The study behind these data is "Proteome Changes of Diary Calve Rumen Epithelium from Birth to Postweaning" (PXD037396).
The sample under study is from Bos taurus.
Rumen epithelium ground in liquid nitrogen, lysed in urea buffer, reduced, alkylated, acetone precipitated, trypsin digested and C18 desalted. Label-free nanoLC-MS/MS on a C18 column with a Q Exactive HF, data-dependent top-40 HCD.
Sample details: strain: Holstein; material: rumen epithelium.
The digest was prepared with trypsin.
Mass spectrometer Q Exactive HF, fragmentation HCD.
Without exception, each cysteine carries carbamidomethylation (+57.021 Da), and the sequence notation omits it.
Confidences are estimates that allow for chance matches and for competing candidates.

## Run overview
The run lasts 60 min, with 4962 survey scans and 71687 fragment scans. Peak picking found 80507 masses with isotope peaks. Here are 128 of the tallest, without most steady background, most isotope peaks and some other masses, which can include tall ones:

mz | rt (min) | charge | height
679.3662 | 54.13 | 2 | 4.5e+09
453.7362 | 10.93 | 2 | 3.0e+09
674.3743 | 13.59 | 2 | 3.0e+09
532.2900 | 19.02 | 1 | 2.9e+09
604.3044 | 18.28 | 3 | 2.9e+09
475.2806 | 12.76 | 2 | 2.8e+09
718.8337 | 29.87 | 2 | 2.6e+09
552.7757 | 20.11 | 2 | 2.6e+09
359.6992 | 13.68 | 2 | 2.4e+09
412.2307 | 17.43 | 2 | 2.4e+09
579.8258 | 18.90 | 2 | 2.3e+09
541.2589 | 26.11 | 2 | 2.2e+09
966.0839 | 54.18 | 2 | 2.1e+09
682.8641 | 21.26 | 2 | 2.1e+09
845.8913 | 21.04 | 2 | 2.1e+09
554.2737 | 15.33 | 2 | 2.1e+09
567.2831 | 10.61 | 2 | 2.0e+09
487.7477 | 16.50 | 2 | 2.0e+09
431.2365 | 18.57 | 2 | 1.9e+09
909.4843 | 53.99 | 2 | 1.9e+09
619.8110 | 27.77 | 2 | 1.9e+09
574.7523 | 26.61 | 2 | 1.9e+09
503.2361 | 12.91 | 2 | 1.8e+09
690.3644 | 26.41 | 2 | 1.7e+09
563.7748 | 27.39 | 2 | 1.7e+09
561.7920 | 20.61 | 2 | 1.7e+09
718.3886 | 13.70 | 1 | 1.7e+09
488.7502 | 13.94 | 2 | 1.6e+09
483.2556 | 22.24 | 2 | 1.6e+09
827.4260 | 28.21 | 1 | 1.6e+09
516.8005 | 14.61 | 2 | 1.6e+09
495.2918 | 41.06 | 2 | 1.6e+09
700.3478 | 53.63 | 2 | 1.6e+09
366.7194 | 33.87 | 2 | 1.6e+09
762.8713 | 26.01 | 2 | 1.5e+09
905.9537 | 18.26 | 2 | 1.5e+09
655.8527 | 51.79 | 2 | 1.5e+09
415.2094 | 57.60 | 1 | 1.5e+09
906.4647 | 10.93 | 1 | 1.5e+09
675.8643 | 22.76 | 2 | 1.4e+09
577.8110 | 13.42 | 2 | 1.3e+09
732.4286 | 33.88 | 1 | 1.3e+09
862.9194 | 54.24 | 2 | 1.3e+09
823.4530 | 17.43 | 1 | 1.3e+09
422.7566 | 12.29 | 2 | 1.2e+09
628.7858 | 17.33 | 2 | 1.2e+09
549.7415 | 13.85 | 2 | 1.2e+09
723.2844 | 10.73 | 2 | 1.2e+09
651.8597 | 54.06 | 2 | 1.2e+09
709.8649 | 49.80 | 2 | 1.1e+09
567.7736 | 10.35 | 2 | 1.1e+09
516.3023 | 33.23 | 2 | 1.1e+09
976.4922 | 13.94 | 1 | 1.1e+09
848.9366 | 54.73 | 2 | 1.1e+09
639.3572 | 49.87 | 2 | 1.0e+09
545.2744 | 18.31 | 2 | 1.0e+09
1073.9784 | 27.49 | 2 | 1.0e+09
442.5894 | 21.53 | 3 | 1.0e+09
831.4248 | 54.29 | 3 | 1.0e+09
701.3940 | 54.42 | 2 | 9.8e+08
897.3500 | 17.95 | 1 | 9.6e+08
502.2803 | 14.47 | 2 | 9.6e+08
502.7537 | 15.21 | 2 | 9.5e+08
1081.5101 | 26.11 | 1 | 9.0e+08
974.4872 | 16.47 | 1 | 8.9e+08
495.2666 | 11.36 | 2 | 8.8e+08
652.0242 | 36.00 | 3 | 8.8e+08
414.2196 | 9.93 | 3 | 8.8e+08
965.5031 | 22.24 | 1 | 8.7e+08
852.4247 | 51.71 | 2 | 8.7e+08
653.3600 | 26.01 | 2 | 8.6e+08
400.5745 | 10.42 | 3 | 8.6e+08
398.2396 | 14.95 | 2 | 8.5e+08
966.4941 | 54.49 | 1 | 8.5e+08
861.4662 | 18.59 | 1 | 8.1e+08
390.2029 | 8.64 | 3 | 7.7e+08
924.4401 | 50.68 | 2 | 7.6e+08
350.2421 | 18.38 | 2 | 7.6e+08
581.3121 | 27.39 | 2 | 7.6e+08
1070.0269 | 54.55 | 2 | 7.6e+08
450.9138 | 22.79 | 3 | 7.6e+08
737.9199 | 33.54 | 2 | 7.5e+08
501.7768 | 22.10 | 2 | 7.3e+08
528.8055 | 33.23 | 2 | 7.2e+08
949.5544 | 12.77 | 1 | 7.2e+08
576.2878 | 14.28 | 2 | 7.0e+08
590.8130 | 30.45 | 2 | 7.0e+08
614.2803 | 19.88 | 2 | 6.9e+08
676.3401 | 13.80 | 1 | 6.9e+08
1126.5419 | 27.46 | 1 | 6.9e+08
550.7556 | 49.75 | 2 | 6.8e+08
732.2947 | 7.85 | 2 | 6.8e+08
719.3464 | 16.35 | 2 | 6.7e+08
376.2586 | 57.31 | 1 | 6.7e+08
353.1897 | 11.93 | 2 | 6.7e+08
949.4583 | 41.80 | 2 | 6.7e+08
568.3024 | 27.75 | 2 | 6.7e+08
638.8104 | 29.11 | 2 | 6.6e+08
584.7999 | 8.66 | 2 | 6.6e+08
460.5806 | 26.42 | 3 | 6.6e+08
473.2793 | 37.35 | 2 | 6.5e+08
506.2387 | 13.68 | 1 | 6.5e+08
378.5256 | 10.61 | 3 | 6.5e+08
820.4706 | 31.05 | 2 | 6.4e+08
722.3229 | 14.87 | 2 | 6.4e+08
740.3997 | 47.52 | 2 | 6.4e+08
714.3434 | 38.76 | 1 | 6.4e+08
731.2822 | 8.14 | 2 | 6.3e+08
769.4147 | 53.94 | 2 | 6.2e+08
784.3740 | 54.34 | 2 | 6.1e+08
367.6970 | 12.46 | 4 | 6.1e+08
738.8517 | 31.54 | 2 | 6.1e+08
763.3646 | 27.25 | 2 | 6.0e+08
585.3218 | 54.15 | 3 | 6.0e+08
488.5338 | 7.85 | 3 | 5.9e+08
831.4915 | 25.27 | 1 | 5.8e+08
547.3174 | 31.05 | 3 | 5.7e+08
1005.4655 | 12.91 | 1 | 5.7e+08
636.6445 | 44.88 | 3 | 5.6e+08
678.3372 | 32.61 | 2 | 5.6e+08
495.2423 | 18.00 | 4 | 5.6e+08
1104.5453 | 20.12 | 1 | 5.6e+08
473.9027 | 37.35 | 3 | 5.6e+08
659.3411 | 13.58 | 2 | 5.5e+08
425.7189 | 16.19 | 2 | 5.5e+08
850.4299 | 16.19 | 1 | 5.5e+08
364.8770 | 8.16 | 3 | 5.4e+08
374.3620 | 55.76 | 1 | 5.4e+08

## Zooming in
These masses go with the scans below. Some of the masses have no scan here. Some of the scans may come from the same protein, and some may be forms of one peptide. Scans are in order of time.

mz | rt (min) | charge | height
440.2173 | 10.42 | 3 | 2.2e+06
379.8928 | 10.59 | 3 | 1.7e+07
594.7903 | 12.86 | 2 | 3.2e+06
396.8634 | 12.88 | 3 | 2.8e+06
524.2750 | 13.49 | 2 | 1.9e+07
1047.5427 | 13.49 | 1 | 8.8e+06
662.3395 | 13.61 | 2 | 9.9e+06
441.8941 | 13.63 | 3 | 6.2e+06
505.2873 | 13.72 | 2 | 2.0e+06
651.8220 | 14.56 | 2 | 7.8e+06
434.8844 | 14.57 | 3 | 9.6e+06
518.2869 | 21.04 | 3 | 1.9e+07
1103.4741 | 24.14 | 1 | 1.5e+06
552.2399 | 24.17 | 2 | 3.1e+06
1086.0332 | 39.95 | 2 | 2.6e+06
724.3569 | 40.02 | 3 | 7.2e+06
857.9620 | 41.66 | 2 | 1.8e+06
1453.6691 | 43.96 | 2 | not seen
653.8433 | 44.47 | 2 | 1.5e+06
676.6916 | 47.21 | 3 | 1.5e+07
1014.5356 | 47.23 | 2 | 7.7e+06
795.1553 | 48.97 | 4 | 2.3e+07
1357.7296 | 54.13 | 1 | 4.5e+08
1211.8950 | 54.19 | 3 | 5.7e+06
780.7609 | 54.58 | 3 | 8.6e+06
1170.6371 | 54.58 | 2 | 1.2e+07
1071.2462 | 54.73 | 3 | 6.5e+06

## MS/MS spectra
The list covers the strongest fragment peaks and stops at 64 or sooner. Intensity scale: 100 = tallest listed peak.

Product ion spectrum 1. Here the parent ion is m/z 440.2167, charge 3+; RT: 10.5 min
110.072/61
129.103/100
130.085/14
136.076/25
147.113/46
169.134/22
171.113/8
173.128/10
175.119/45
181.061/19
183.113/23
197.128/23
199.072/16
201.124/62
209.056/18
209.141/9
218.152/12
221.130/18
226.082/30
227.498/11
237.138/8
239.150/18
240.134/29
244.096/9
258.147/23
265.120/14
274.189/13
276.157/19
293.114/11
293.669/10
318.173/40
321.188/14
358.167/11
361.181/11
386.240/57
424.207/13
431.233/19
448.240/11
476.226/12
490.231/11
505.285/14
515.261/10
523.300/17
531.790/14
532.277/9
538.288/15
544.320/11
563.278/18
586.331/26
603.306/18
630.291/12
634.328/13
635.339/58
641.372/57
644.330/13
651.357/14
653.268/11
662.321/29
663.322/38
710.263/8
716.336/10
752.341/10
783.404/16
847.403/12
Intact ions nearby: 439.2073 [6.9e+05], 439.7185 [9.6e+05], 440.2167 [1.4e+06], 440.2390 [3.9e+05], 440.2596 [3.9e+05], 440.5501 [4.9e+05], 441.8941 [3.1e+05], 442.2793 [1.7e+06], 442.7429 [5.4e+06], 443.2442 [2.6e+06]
Interpreted peaks:
175.119	y1 +R
361.181	y3 +GE
490.231	y4 +E
603.306	y5 +L
847.403	y7 +PM(ox)
424.207	y7^2
716.336	b6
783.404	y7-CH4SO
201.124	a2
Call: VEKDPM(ox)LEGER
Confidence: 0.90
Alternatives: nothing close

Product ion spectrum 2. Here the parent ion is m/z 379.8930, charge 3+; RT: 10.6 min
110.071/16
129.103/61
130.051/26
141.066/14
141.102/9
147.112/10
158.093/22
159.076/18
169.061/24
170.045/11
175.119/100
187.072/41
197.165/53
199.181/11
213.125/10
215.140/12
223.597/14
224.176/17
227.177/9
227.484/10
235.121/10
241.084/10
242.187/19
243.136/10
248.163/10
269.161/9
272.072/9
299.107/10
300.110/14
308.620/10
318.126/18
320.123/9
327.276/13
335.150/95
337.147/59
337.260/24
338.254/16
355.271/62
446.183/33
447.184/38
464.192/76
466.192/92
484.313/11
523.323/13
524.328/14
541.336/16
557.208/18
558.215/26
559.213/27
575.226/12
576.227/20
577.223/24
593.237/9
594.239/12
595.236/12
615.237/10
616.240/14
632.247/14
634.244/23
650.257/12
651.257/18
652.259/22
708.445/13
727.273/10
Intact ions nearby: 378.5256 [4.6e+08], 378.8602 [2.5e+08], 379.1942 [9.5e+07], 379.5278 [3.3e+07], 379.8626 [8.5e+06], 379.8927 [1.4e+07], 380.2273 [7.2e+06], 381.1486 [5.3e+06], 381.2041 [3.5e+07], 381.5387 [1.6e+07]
Interpreted peaks:
147.112	y1 +K
248.163	y2 +T
708.445	y6
129.103	y1-H2O
110.071	immonium H
Call: KATEPHLLTK
Confidence: 0.55
Alternatives: other [0.45]
Likely interfering peptide: KLLEGEECR [z=3] - y1 175.119, b2 242.187, y2 335.150, b3 355.271, y3 464.192, b4 484.313, b5 541.336, y4 593.237, y5 650.257

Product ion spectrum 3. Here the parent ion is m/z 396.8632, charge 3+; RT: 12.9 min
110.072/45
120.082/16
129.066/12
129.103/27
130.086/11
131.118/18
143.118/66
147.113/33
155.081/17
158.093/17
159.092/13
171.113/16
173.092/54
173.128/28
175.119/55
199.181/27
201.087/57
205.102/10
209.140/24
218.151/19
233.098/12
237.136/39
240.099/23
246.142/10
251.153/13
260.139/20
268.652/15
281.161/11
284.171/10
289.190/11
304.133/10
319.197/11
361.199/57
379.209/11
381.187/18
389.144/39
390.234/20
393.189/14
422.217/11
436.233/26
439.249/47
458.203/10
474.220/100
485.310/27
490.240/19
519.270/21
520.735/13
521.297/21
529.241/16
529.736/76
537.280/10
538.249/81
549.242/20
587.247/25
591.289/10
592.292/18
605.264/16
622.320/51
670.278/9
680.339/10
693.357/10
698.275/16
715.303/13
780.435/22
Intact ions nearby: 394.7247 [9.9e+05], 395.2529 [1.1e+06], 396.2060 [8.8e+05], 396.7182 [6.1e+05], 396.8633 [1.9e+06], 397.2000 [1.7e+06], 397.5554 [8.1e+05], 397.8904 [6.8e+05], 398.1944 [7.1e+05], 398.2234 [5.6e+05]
Interpreted peaks:
175.119	y1 +R
361.199	y2 +W
490.240	y3 +E
605.264	y4 +D
381.187	y5^2 +R
474.220	y7^2 +GE
538.249	y8^2 +Q
158.093	y1-NH3
529.241	y8-H2O^2
529.736	y8-NH3^2
281.161	b3-H2O
159.092	immonium W
Call: LQGERDEWR
Confidence: 0.99
Alternatives: nothing close

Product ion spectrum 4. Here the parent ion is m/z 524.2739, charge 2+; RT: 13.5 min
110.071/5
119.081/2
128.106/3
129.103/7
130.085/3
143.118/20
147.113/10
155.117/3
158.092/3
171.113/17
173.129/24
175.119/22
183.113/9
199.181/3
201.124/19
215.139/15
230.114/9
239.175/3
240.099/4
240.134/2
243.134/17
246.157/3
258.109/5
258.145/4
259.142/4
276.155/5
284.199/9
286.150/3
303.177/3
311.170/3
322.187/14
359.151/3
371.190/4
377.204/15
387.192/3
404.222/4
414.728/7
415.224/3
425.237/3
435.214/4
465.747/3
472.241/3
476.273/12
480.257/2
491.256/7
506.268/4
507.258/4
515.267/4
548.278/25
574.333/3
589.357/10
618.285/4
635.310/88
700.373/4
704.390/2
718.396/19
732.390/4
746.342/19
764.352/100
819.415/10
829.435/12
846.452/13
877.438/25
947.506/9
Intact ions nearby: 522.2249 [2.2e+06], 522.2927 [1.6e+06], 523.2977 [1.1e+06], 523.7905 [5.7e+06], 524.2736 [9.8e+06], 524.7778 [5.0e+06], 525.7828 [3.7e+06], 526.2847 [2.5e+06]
Interpreted peaks:
175.119	y1 +R
303.177	y2 +Q
404.222	y3 +T
491.256	y4 +S
548.278	y5 +G
635.310	y6 +S
764.352	y7 +E
877.438	y8 +I
171.113	b2 +GL
284.199	b3 +I
158.092	y1-NH3
286.150	y2-NH3
618.285	y6-NH3
746.342	y7-H2O
143.118	a2
515.267	precursor-H2O^2
215.139	internal IE-CO
230.114	internal TQ
243.134	internal IE
Call: GLIESGSTQR
Confidence: 0.99
Alternatives: nothing close

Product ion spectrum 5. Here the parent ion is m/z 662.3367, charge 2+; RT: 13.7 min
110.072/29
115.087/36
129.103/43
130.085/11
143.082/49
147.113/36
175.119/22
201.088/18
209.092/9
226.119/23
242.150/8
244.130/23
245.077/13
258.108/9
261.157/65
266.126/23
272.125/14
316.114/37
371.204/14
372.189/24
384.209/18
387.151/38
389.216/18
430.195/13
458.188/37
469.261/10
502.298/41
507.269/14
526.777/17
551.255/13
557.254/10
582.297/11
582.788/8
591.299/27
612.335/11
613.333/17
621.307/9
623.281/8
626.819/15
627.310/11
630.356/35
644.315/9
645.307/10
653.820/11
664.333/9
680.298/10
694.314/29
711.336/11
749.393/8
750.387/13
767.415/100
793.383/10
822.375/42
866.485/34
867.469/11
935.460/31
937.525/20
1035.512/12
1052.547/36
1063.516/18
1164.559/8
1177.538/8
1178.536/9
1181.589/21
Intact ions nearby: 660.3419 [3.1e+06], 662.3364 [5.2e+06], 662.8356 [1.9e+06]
Interpreted peaks:
147.113	y1 +K
261.157	y2 +N
389.216	y3 +Q
502.298	y4 +L
630.356	y5 +Q
767.415	y6 +H
384.209	y6^2
866.485	y7 +V
937.525	y8 +A
469.261	y8^2
1052.547	y9 +D
526.777	y9^2
1181.589	y10 +E
591.299	y10^2
626.819	y11^2 +A
143.082	b2 +AA
272.125	b3 +E
387.151	b4 +D
458.188	b5 +A
557.254	b6 +V
694.314	b7 +H
822.375	b8 +Q
935.460	b9 +L
1063.516	b10 +Q
129.103	y1-H2O
130.085	y1-NH3
371.204	y3-H2O
372.189	y3-NH3
613.333	y5-NH3
750.387	y6-NH3
1035.512	y9-NH3
1164.559	y10-NH3
582.297	y10-H2O^2
582.788	y10-NH3^2
115.087	a2
244.130	a3
430.195	a5
653.820	precursor-NH3^2
201.088	internal AE
242.150	internal QL
245.077	internal ED
266.126	internal HQ
316.114	internal AED
507.269	internal HQLQ
110.072	immonium H
Call: AAEDAVHQLQNK
Confidence: 0.99
Alternatives: nothing close

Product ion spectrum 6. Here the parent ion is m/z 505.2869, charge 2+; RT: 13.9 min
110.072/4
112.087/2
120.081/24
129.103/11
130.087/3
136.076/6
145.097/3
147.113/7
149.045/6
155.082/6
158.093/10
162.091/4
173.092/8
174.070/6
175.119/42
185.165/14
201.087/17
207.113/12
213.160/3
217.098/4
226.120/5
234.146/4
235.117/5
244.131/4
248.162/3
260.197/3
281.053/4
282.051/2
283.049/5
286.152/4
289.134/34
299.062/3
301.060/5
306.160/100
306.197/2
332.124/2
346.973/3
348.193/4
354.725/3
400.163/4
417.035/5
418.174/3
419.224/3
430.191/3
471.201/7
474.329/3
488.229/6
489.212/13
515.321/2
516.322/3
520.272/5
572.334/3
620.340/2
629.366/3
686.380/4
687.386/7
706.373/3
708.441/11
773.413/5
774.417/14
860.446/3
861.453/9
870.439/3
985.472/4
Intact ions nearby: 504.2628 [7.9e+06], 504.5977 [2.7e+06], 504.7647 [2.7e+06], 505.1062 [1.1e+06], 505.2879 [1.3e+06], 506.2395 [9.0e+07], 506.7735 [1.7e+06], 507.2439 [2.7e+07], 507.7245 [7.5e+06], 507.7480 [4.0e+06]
Interpreted peaks:
147.113	y1 +K
248.162	y2 +T
474.329	y4 +LL
306.197	y5^2 +H
708.441	y6 +P
354.725	y6^2
173.092	b2 +AT
129.103	y1-H2O
130.087	y1-NH3
155.082	b2-H2O
145.097	a2
110.072	immonium H
Call: ATEPHLLTK
Confidence: 0.90
Alternatives: nothing close
Likely interfering peptide: FSSGGGPGTLK [z=2] - y2 260.197, y5 515.321, y7 629.366, y8 686.380, y9 773.413, y10 860.446

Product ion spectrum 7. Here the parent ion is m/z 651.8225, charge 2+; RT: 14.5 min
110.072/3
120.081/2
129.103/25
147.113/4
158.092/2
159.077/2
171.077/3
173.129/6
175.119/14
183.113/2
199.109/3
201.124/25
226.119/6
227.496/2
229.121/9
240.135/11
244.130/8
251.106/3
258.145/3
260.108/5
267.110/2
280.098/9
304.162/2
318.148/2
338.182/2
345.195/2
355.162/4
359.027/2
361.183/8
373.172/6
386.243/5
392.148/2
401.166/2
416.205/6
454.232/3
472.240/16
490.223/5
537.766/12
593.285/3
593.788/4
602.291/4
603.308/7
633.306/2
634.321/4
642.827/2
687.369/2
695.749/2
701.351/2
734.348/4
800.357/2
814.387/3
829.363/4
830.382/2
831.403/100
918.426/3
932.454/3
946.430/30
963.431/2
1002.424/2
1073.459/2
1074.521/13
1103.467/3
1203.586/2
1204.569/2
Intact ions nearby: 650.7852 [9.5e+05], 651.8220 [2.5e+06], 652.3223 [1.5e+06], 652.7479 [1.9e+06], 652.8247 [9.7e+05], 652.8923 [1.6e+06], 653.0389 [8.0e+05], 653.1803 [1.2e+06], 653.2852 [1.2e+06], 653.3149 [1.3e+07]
Relative to scan 1, the neutral mass is about 16.00 Da lighter. The peaks in common include scan 1's y1, y3, y4 and y5. Shifted by that mass, divided by the ion's charge: scan 1's y7 to 831.403, y7^2 to 416.205.
Interpreted peaks:
175.119	y1 +R
304.162	y2 +E
361.183	y3 +G
490.223	y4 +E
603.308	y5 +L
734.348	y6 +M
831.403	y7 +P
416.205	y7^2
946.430	y8 +D
1074.521	y9 +K
537.766	y9^2
602.291	y10^2 +E
229.121	b2 +VE
472.240	b4 +KD
158.092	y1-NH3
593.285	y10-H2O^2
454.232	b4-H2O
201.124	a2
240.135	internal EK-H2O
244.130	internal KD
258.145	internal EK
355.162	internal EKD-H2O
373.172	internal EKD
593.788	y10-H2O^2 M+1
Call: VEKDPMLEGER
Confidence: 0.99
Alternatives: nothing close

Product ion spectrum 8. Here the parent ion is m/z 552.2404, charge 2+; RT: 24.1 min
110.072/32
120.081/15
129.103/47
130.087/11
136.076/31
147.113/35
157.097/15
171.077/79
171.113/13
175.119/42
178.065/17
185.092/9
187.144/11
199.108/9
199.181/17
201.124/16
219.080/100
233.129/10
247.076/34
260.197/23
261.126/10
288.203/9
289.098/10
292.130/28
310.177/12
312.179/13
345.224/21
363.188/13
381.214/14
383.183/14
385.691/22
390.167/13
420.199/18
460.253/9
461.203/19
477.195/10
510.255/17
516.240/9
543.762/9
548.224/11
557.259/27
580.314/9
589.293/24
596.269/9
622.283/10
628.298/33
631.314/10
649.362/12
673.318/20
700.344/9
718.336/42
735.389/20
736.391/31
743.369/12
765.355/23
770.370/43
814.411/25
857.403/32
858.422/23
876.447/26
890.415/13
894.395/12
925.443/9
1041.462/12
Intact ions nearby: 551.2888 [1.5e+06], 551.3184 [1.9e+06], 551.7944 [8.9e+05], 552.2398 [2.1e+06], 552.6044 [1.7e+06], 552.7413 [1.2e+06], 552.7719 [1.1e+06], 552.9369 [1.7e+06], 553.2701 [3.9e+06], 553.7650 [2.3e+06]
Interpreted peaks:
147.113	y1 +K
310.177	y2 +Y
381.214	y3 +A
510.255	y4 +E
673.318	y5 +Y
770.370	y6 +P
385.691	y6^2
857.403	y7 +S
247.076	b2 +DM
129.103	y1-H2O
130.087	y1-NH3
420.199	y7-H2O^2
219.080	a2
390.167	internal PYE
461.203	internal PYEA
477.195	internal SPYE
136.076	immonium Y
Call: DMSPYEAYK
Confidence: 0.99
Alternatives: nothing close

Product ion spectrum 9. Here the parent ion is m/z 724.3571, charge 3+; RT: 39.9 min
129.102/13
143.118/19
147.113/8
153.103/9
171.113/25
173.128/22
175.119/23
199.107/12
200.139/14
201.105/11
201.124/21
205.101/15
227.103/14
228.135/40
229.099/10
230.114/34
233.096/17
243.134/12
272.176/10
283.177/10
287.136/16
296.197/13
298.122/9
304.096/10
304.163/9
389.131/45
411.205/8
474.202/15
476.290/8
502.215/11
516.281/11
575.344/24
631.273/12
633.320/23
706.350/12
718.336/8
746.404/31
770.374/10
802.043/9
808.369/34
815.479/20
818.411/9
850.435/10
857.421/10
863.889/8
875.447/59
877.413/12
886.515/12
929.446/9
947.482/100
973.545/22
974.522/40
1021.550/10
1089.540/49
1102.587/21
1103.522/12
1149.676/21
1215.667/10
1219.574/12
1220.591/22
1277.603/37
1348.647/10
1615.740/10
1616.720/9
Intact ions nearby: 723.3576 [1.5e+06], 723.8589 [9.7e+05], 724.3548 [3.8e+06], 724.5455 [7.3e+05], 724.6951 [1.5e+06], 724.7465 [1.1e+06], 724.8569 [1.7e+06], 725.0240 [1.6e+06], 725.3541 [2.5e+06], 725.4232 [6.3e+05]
Interpreted peaks:
147.113	y1 +K
770.374	y6
1615.740	y14
808.369	y14^2
929.446	y16^2 +LE
201.124	b2 +IS
129.102	y1-H2O
863.889	y15-H2O^2
296.197	b3-H2O
173.128	a2
Call: ISILEPETGKDMSPYEAYK
Confidence: 0.90
Alternatives: nothing close
Likely interfering peptide: VAGMDVELTVEER [z=2] - b2 171.113, y1 175.119, b3 228.135, y2 304.163, b5 474.202, y5 633.320, y6 746.404, y7 875.447, y8 974.522, y9 1089.540, y10 1220.591, y11 1277.603, y12 1348.647

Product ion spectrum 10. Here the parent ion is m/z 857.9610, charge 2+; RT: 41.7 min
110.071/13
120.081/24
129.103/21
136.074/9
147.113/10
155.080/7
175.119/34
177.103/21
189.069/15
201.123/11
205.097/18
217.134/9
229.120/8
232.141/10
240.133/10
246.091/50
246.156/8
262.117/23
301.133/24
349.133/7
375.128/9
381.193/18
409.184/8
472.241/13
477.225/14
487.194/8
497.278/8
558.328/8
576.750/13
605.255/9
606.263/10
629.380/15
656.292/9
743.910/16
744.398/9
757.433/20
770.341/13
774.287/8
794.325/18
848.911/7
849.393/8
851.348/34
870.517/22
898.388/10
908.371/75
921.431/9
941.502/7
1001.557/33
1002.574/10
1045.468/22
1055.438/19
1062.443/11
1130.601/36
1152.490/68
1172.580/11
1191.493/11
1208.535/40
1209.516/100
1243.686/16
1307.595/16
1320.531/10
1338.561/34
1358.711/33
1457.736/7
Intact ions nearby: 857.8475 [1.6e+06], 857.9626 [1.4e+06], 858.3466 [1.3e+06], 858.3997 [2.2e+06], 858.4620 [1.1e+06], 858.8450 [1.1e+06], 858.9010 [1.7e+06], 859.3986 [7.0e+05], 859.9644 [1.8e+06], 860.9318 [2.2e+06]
Interpreted peaks:
175.119	y1 +R
629.380	y6
757.433	y7 +Q
870.517	y8 +L
1001.557	y9 +M
1130.601	y10 +E
1243.686	y11 +L
1358.711	y12 +D
743.910	y13^2 +K
229.120	b2 +VE
472.241	b4 +KD
201.123	a2
Call: VEKDLEMLQAAQALR
Confidence: 0.99
Alternatives: nothing close
Likely interfering peptide: MGGMEGPFGGGMENMGR [z=2] - b2 189.069, y2 232.141, b3 246.091, y4 477.225, y5 606.263, y7 794.325, y8 851.348, y9 908.371, y10 1055.438, y11 1152.490, y12 1209.516, y13 1338.561

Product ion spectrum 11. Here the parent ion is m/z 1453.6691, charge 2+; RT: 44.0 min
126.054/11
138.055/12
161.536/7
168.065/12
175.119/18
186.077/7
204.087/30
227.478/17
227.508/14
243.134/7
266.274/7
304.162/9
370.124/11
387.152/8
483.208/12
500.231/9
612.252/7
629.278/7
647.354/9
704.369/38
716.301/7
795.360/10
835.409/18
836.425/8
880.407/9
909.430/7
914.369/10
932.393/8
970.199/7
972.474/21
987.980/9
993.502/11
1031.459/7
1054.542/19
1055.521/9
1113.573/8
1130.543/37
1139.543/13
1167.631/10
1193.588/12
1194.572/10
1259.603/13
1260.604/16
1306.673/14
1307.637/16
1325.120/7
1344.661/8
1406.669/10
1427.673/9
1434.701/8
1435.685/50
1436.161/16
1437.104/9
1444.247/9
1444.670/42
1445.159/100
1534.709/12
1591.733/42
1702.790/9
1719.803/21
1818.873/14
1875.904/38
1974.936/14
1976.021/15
Interpreted peaks:
175.119	y1 +R
304.162	y2 +E
647.354	y5 +PFV
704.369	y6 +G
835.409	y7 +M
972.474	y8 +H
1130.543	y10 +GT
1259.603	y11 +E
1406.669	y12 +F
1534.709	y14 +GA
1591.733	y15 +G
1719.803	y16 +Q
1818.873	y17 +V
1875.904	y18 +G
1974.936	y19 +V
987.980	y19^2
1139.543	y22^2 +STD
1260.604	y24^2 +LE
1325.120	y25^2 +E
387.152	b3 +QEE
500.231	b4 +L
629.278	b5 +E
716.301	b6 +S
932.393	b8 +TD
1031.459	b9 +V
1055.521	y9-H2O
1702.790	y16-NH3
370.124	b3-NH3
483.208	b4-NH3
612.252	b5-NH3
914.369	b8-H2O
1444.670	precursor-H2O^2
1445.159	precursor-NH3^2
243.134	internal EL
Call: QEELESTDVGVQGGAFEGTHMGPFVER
Confidence: 0.99
Alternatives: nothing close

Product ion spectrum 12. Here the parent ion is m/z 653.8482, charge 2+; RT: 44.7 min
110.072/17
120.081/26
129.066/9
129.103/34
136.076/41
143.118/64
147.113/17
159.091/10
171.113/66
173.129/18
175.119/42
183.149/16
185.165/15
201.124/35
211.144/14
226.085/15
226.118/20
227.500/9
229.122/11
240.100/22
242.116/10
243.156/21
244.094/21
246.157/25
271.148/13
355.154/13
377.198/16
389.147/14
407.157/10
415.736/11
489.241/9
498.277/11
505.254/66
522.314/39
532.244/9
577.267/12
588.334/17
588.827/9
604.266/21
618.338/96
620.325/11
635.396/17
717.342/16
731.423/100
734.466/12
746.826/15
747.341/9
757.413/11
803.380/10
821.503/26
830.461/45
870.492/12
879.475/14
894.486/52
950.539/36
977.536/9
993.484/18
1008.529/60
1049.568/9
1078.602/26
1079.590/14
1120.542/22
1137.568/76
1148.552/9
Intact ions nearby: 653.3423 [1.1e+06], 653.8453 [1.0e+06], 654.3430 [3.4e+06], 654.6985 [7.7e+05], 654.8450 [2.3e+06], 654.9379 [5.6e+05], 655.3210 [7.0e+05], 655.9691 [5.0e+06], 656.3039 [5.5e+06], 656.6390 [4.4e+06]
Interpreted peaks:
175.119	y1 +R
522.314	y4 +PHL
635.396	y5 +L
734.466	y6 +V
821.503	y7 +S
950.539	y8 +E
1078.602	y9 +Q
588.334	y10^2 +P
110.072	immonium H
Call: MPQESVLPHLR
Confidence: 0.90
Alternatives: nothing close

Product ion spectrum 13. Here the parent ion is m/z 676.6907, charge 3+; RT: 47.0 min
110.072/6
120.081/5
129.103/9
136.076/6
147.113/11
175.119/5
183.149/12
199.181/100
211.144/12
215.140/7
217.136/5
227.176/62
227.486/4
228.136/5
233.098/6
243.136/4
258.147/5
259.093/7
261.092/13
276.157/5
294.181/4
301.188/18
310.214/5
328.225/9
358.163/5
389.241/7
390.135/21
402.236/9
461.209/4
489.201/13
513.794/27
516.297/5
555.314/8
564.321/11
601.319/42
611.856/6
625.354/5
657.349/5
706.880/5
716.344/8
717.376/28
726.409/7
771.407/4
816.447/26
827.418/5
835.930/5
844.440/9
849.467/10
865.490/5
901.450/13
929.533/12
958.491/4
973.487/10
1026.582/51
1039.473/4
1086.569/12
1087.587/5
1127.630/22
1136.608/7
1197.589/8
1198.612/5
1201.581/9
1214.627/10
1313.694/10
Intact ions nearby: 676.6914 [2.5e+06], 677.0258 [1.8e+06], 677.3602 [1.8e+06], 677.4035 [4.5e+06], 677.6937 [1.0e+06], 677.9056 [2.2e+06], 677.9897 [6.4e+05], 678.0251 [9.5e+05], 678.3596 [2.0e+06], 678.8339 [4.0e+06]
Interpreted peaks:
147.113	y1 +K
276.157	y2 +E
389.241	y3 +L
601.319	y5 +PD
716.344	y6 +D
844.440	y7 +K
973.487	y8 +E
1086.569	y9 +L
1214.627	y10 +Q
1313.694	y11 +V
657.349	y11^2
706.880	y12^2 +V
771.407	y13^2 +E
835.930	y14^2 +E
901.450	y15^2 +M
227.176	b2 +II
129.103	y1-H2O
258.147	y2-H2O
827.418	y7-NH3
1197.589	y10-NH3
199.181	a2
215.140	internal LE-CO
228.136	internal VQ
233.098	internal ME-CO
243.136	internal LE
259.093	internal EE
261.092	internal ME
358.163	internal EEV
390.135	internal MEE
489.201	internal MEEV
Call: IIMEEVVQLEKDPDLEK
Confidence: 0.99
Alternatives: nothing close
Likely interfering peptide: ILTPLVSLDTPGK [z=2] - y3 301.188, b3 328.225, y4 402.236, y7 717.376, y8 816.447, y9 929.533, y10 1026.582, y11 1127.630

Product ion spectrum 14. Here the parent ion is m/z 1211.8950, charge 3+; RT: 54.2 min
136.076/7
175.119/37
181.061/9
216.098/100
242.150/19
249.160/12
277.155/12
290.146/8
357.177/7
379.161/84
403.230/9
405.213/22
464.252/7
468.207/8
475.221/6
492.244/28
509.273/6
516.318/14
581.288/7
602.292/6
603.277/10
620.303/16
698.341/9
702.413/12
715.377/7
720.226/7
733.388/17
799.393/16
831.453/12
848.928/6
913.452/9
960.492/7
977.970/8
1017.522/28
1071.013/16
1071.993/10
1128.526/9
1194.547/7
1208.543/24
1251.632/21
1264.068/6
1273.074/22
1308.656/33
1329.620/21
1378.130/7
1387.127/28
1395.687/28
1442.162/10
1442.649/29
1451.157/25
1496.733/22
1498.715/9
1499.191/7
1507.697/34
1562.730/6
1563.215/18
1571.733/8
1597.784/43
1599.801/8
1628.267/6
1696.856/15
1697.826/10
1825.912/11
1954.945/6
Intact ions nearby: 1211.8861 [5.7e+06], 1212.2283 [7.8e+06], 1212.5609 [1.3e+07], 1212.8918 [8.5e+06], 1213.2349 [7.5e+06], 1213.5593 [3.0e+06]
Interpreted peaks:
175.119	y1 +R
290.146	y2 +D
403.230	y3 +L
516.318	y4 +L
702.413	y6 +SV
831.453	y7 +E
960.492	y8 +E
1017.522	y9 +G
1251.632	y11 +PH
1308.656	y12 +G
1395.687	y13 +S
698.341	y13^2
1496.733	y14 +T
1597.784	y15 +T
799.393	y15^2
1696.856	y16 +V
848.928	y16^2
1825.912	y17 +E
913.452	y17^2
1954.945	y18 +E
977.970	y18^2
1071.013	y19^2 +W
1128.526	y20^2 +D
1208.543	y21^2 +C
1273.074	y22^2 +E
1329.620	y23^2 +L
1387.127	y24^2 +D
1451.157	y25^2 +Q
1507.697	y26^2 +L
1571.733	y27^2 +Q
1628.267	y28^2 +L
216.098	b2 +SQ
379.161	b3 +Y
492.244	b4 +L
620.303	b5 +Q
733.388	b6 +L
1264.068	y22-H2O^2
1378.130	y24-H2O^2
1442.162	y25-H2O^2
1442.649	y25-NH3^2
1499.191	y26-NH3^2
1562.730	y27-H2O^2
1563.215	y27-NH3^2
475.221	b4-NH3
602.292	b5-H2O
603.277	b5-NH3
715.377	b6-H2O
464.252	a4
242.150	internal LQ
249.160	internal YL-CO
277.155	internal YL
357.177	internal LQD
405.213	internal QYL
136.076	immonium Y
Call: SQYLQLQDLECDWEEVTTSGPHGEESVLLDR
Confidence: 0.99
Alternatives: nothing close

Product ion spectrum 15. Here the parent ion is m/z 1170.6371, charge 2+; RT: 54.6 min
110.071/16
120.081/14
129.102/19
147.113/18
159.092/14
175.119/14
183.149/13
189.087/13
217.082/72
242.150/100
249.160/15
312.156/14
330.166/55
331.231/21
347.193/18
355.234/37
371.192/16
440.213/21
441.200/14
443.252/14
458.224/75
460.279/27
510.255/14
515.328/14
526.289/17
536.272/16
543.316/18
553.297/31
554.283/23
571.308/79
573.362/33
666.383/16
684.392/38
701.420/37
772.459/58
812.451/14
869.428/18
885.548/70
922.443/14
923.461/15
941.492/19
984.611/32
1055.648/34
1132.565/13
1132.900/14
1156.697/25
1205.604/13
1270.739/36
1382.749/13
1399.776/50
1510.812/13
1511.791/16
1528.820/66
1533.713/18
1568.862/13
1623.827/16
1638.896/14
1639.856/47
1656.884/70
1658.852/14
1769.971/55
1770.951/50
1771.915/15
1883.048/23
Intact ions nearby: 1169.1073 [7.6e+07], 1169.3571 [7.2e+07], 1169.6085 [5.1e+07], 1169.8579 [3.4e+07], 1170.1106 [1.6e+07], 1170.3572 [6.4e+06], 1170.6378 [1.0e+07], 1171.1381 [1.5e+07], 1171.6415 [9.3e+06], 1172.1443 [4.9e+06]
Interpreted peaks:
147.113	y1 +K
331.231	y3 +AL
460.279	y4 +E
573.362	y5 +L
701.420	y6 +Q
772.459	y7 +A
885.548	y8 +L
984.611	y9 +V
1055.648	y10 +A
1156.697	y11 +T
1270.739	y12 +N
1399.776	y13 +E
1528.820	y14 +E
1656.884	y15 +Q
1769.971	y16 +L
1883.048	y17 +L
217.082	b2 +SE
330.166	b3 +L
458.224	b4 +Q
571.308	b5 +L
684.392	b6 +L
812.451	b7 +Q
941.492	b8 +E
1639.856	b15
129.102	y1-H2O
443.252	y4-NH3
1382.749	y13-NH3
1510.812	y14-H2O
1511.791	y14-NH3
312.156	b3-H2O
440.213	b4-H2O
441.200	b4-NH3
553.297	b5-H2O
554.283	b5-NH3
666.383	b6-H2O
189.087	a2
543.316	a5
242.150	internal LQ
355.234	internal LQL
371.192	internal ELQ
Call: SELQLLQEENTAVLAQLEALK
Confidence: 0.99
Alternatives: nothing close

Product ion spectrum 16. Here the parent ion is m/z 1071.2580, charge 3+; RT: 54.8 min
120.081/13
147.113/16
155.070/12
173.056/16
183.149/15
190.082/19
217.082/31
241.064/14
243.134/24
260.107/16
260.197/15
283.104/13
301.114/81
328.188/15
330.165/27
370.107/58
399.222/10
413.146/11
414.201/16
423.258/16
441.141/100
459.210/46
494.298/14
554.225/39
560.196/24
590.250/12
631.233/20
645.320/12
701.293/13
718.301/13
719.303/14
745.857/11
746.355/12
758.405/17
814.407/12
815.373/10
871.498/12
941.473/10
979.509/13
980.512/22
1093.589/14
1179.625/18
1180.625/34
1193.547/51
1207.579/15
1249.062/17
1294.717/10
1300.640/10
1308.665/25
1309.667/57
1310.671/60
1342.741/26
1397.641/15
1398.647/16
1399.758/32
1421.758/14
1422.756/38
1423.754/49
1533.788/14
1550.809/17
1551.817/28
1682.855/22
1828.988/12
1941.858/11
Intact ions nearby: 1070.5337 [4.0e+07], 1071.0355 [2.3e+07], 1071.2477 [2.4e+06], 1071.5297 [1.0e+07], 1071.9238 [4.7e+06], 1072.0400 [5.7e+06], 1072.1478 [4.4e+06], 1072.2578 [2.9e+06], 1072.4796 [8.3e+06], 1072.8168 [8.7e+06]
Interpreted peaks:
147.113	y1 +K
1342.741	y13
1828.988	y18
1294.717	y25^2
173.056	b2 +DG
301.114	b3 +Q
414.201	b4 +L
283.104	b3-H2O
120.081	immonium F
Call: DGQLPISEFALLVAGETKPCPSLSIGAIISK
Confidence: 0.60
Alternatives: other [0.40]
Likely interfering peptide: TDLEMQIESLNEELAYLK [z=2] - b2 217.082, y2 260.197, b3 330.165, y3 423.258, b4 459.210, y4 494.298, b5 590.250, y8 979.509, y10 1179.625, y11 1308.665, y12 1421.758

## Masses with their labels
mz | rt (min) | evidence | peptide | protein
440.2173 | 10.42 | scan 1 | VEKDPM(ox)LEGER | EVPL
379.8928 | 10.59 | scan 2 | KATEPHLLTK (uncertain) | EVPL, if the peptide is right
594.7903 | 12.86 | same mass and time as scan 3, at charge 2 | LQGERDEWR | EVPL
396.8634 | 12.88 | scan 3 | LQGERDEWR | EVPL
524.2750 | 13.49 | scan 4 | GLIESGSTQR | EVPL
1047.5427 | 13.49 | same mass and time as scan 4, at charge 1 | GLIESGSTQR | EVPL
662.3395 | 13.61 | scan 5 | AAEDAVHQLQNK | EVPL
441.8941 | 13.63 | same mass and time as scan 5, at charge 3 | AAEDAVHQLQNK | EVPL
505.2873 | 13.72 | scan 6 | ATEPHLLTK | EVPL
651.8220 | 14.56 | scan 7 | VEKDPMLEGER | EVPL
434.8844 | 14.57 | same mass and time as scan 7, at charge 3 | VEKDPMLEGER | EVPL
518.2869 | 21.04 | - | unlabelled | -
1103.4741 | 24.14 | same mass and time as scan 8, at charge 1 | DMSPYEAYK | EVPL
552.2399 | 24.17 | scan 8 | DMSPYEAYK | EVPL
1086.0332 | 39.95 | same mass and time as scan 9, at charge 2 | ISILEPETGKDMSPYEAYK | EVPL
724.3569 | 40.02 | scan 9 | ISILEPETGKDMSPYEAYK | EVPL
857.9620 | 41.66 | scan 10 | VEKDLEMLQAAQALR | EVPL
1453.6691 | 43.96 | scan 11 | QEELESTDVGVQGGAFEGTHMGPFVER | EHD2
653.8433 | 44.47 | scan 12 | MPQESVLPHLR | EVPL
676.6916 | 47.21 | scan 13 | IIMEEVVQLEKDPDLEK | EVPL
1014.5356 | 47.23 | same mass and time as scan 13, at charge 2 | IIMEEVVQLEKDPDLEK | EVPL
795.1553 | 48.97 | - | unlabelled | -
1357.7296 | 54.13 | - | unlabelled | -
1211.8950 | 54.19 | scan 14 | SQYLQLQDLECDWEEVTTSGPHGEESVLLDR | EVPL
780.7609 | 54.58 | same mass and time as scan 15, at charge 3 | SELQLLQEENTAVLAQLEALK | EVPL
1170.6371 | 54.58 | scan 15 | SELQLLQEENTAVLAQLEALK | EVPL
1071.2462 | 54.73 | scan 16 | DGQLPISEFALLVAGETKPCPSLSIGAIISK (uncertain) | EVPL, if the peptide is right

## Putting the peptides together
- Scans 1, 3, 4, 5, 6, 7, 8, 9, 10, 12, 13, 14 and 15: 12 peptides of Envoplakin (EVPL, E1B9N6). These scans cover residues 1003-1011, 1031-1051, 1076-1090, 1288-1296, 1340-1351, 1444-1460, 1510-1520, 1670-1688, 1695-1725, 1870-1879 and 1910-1920 of its 2017 residues. Scans 2 and 16 may belong here too.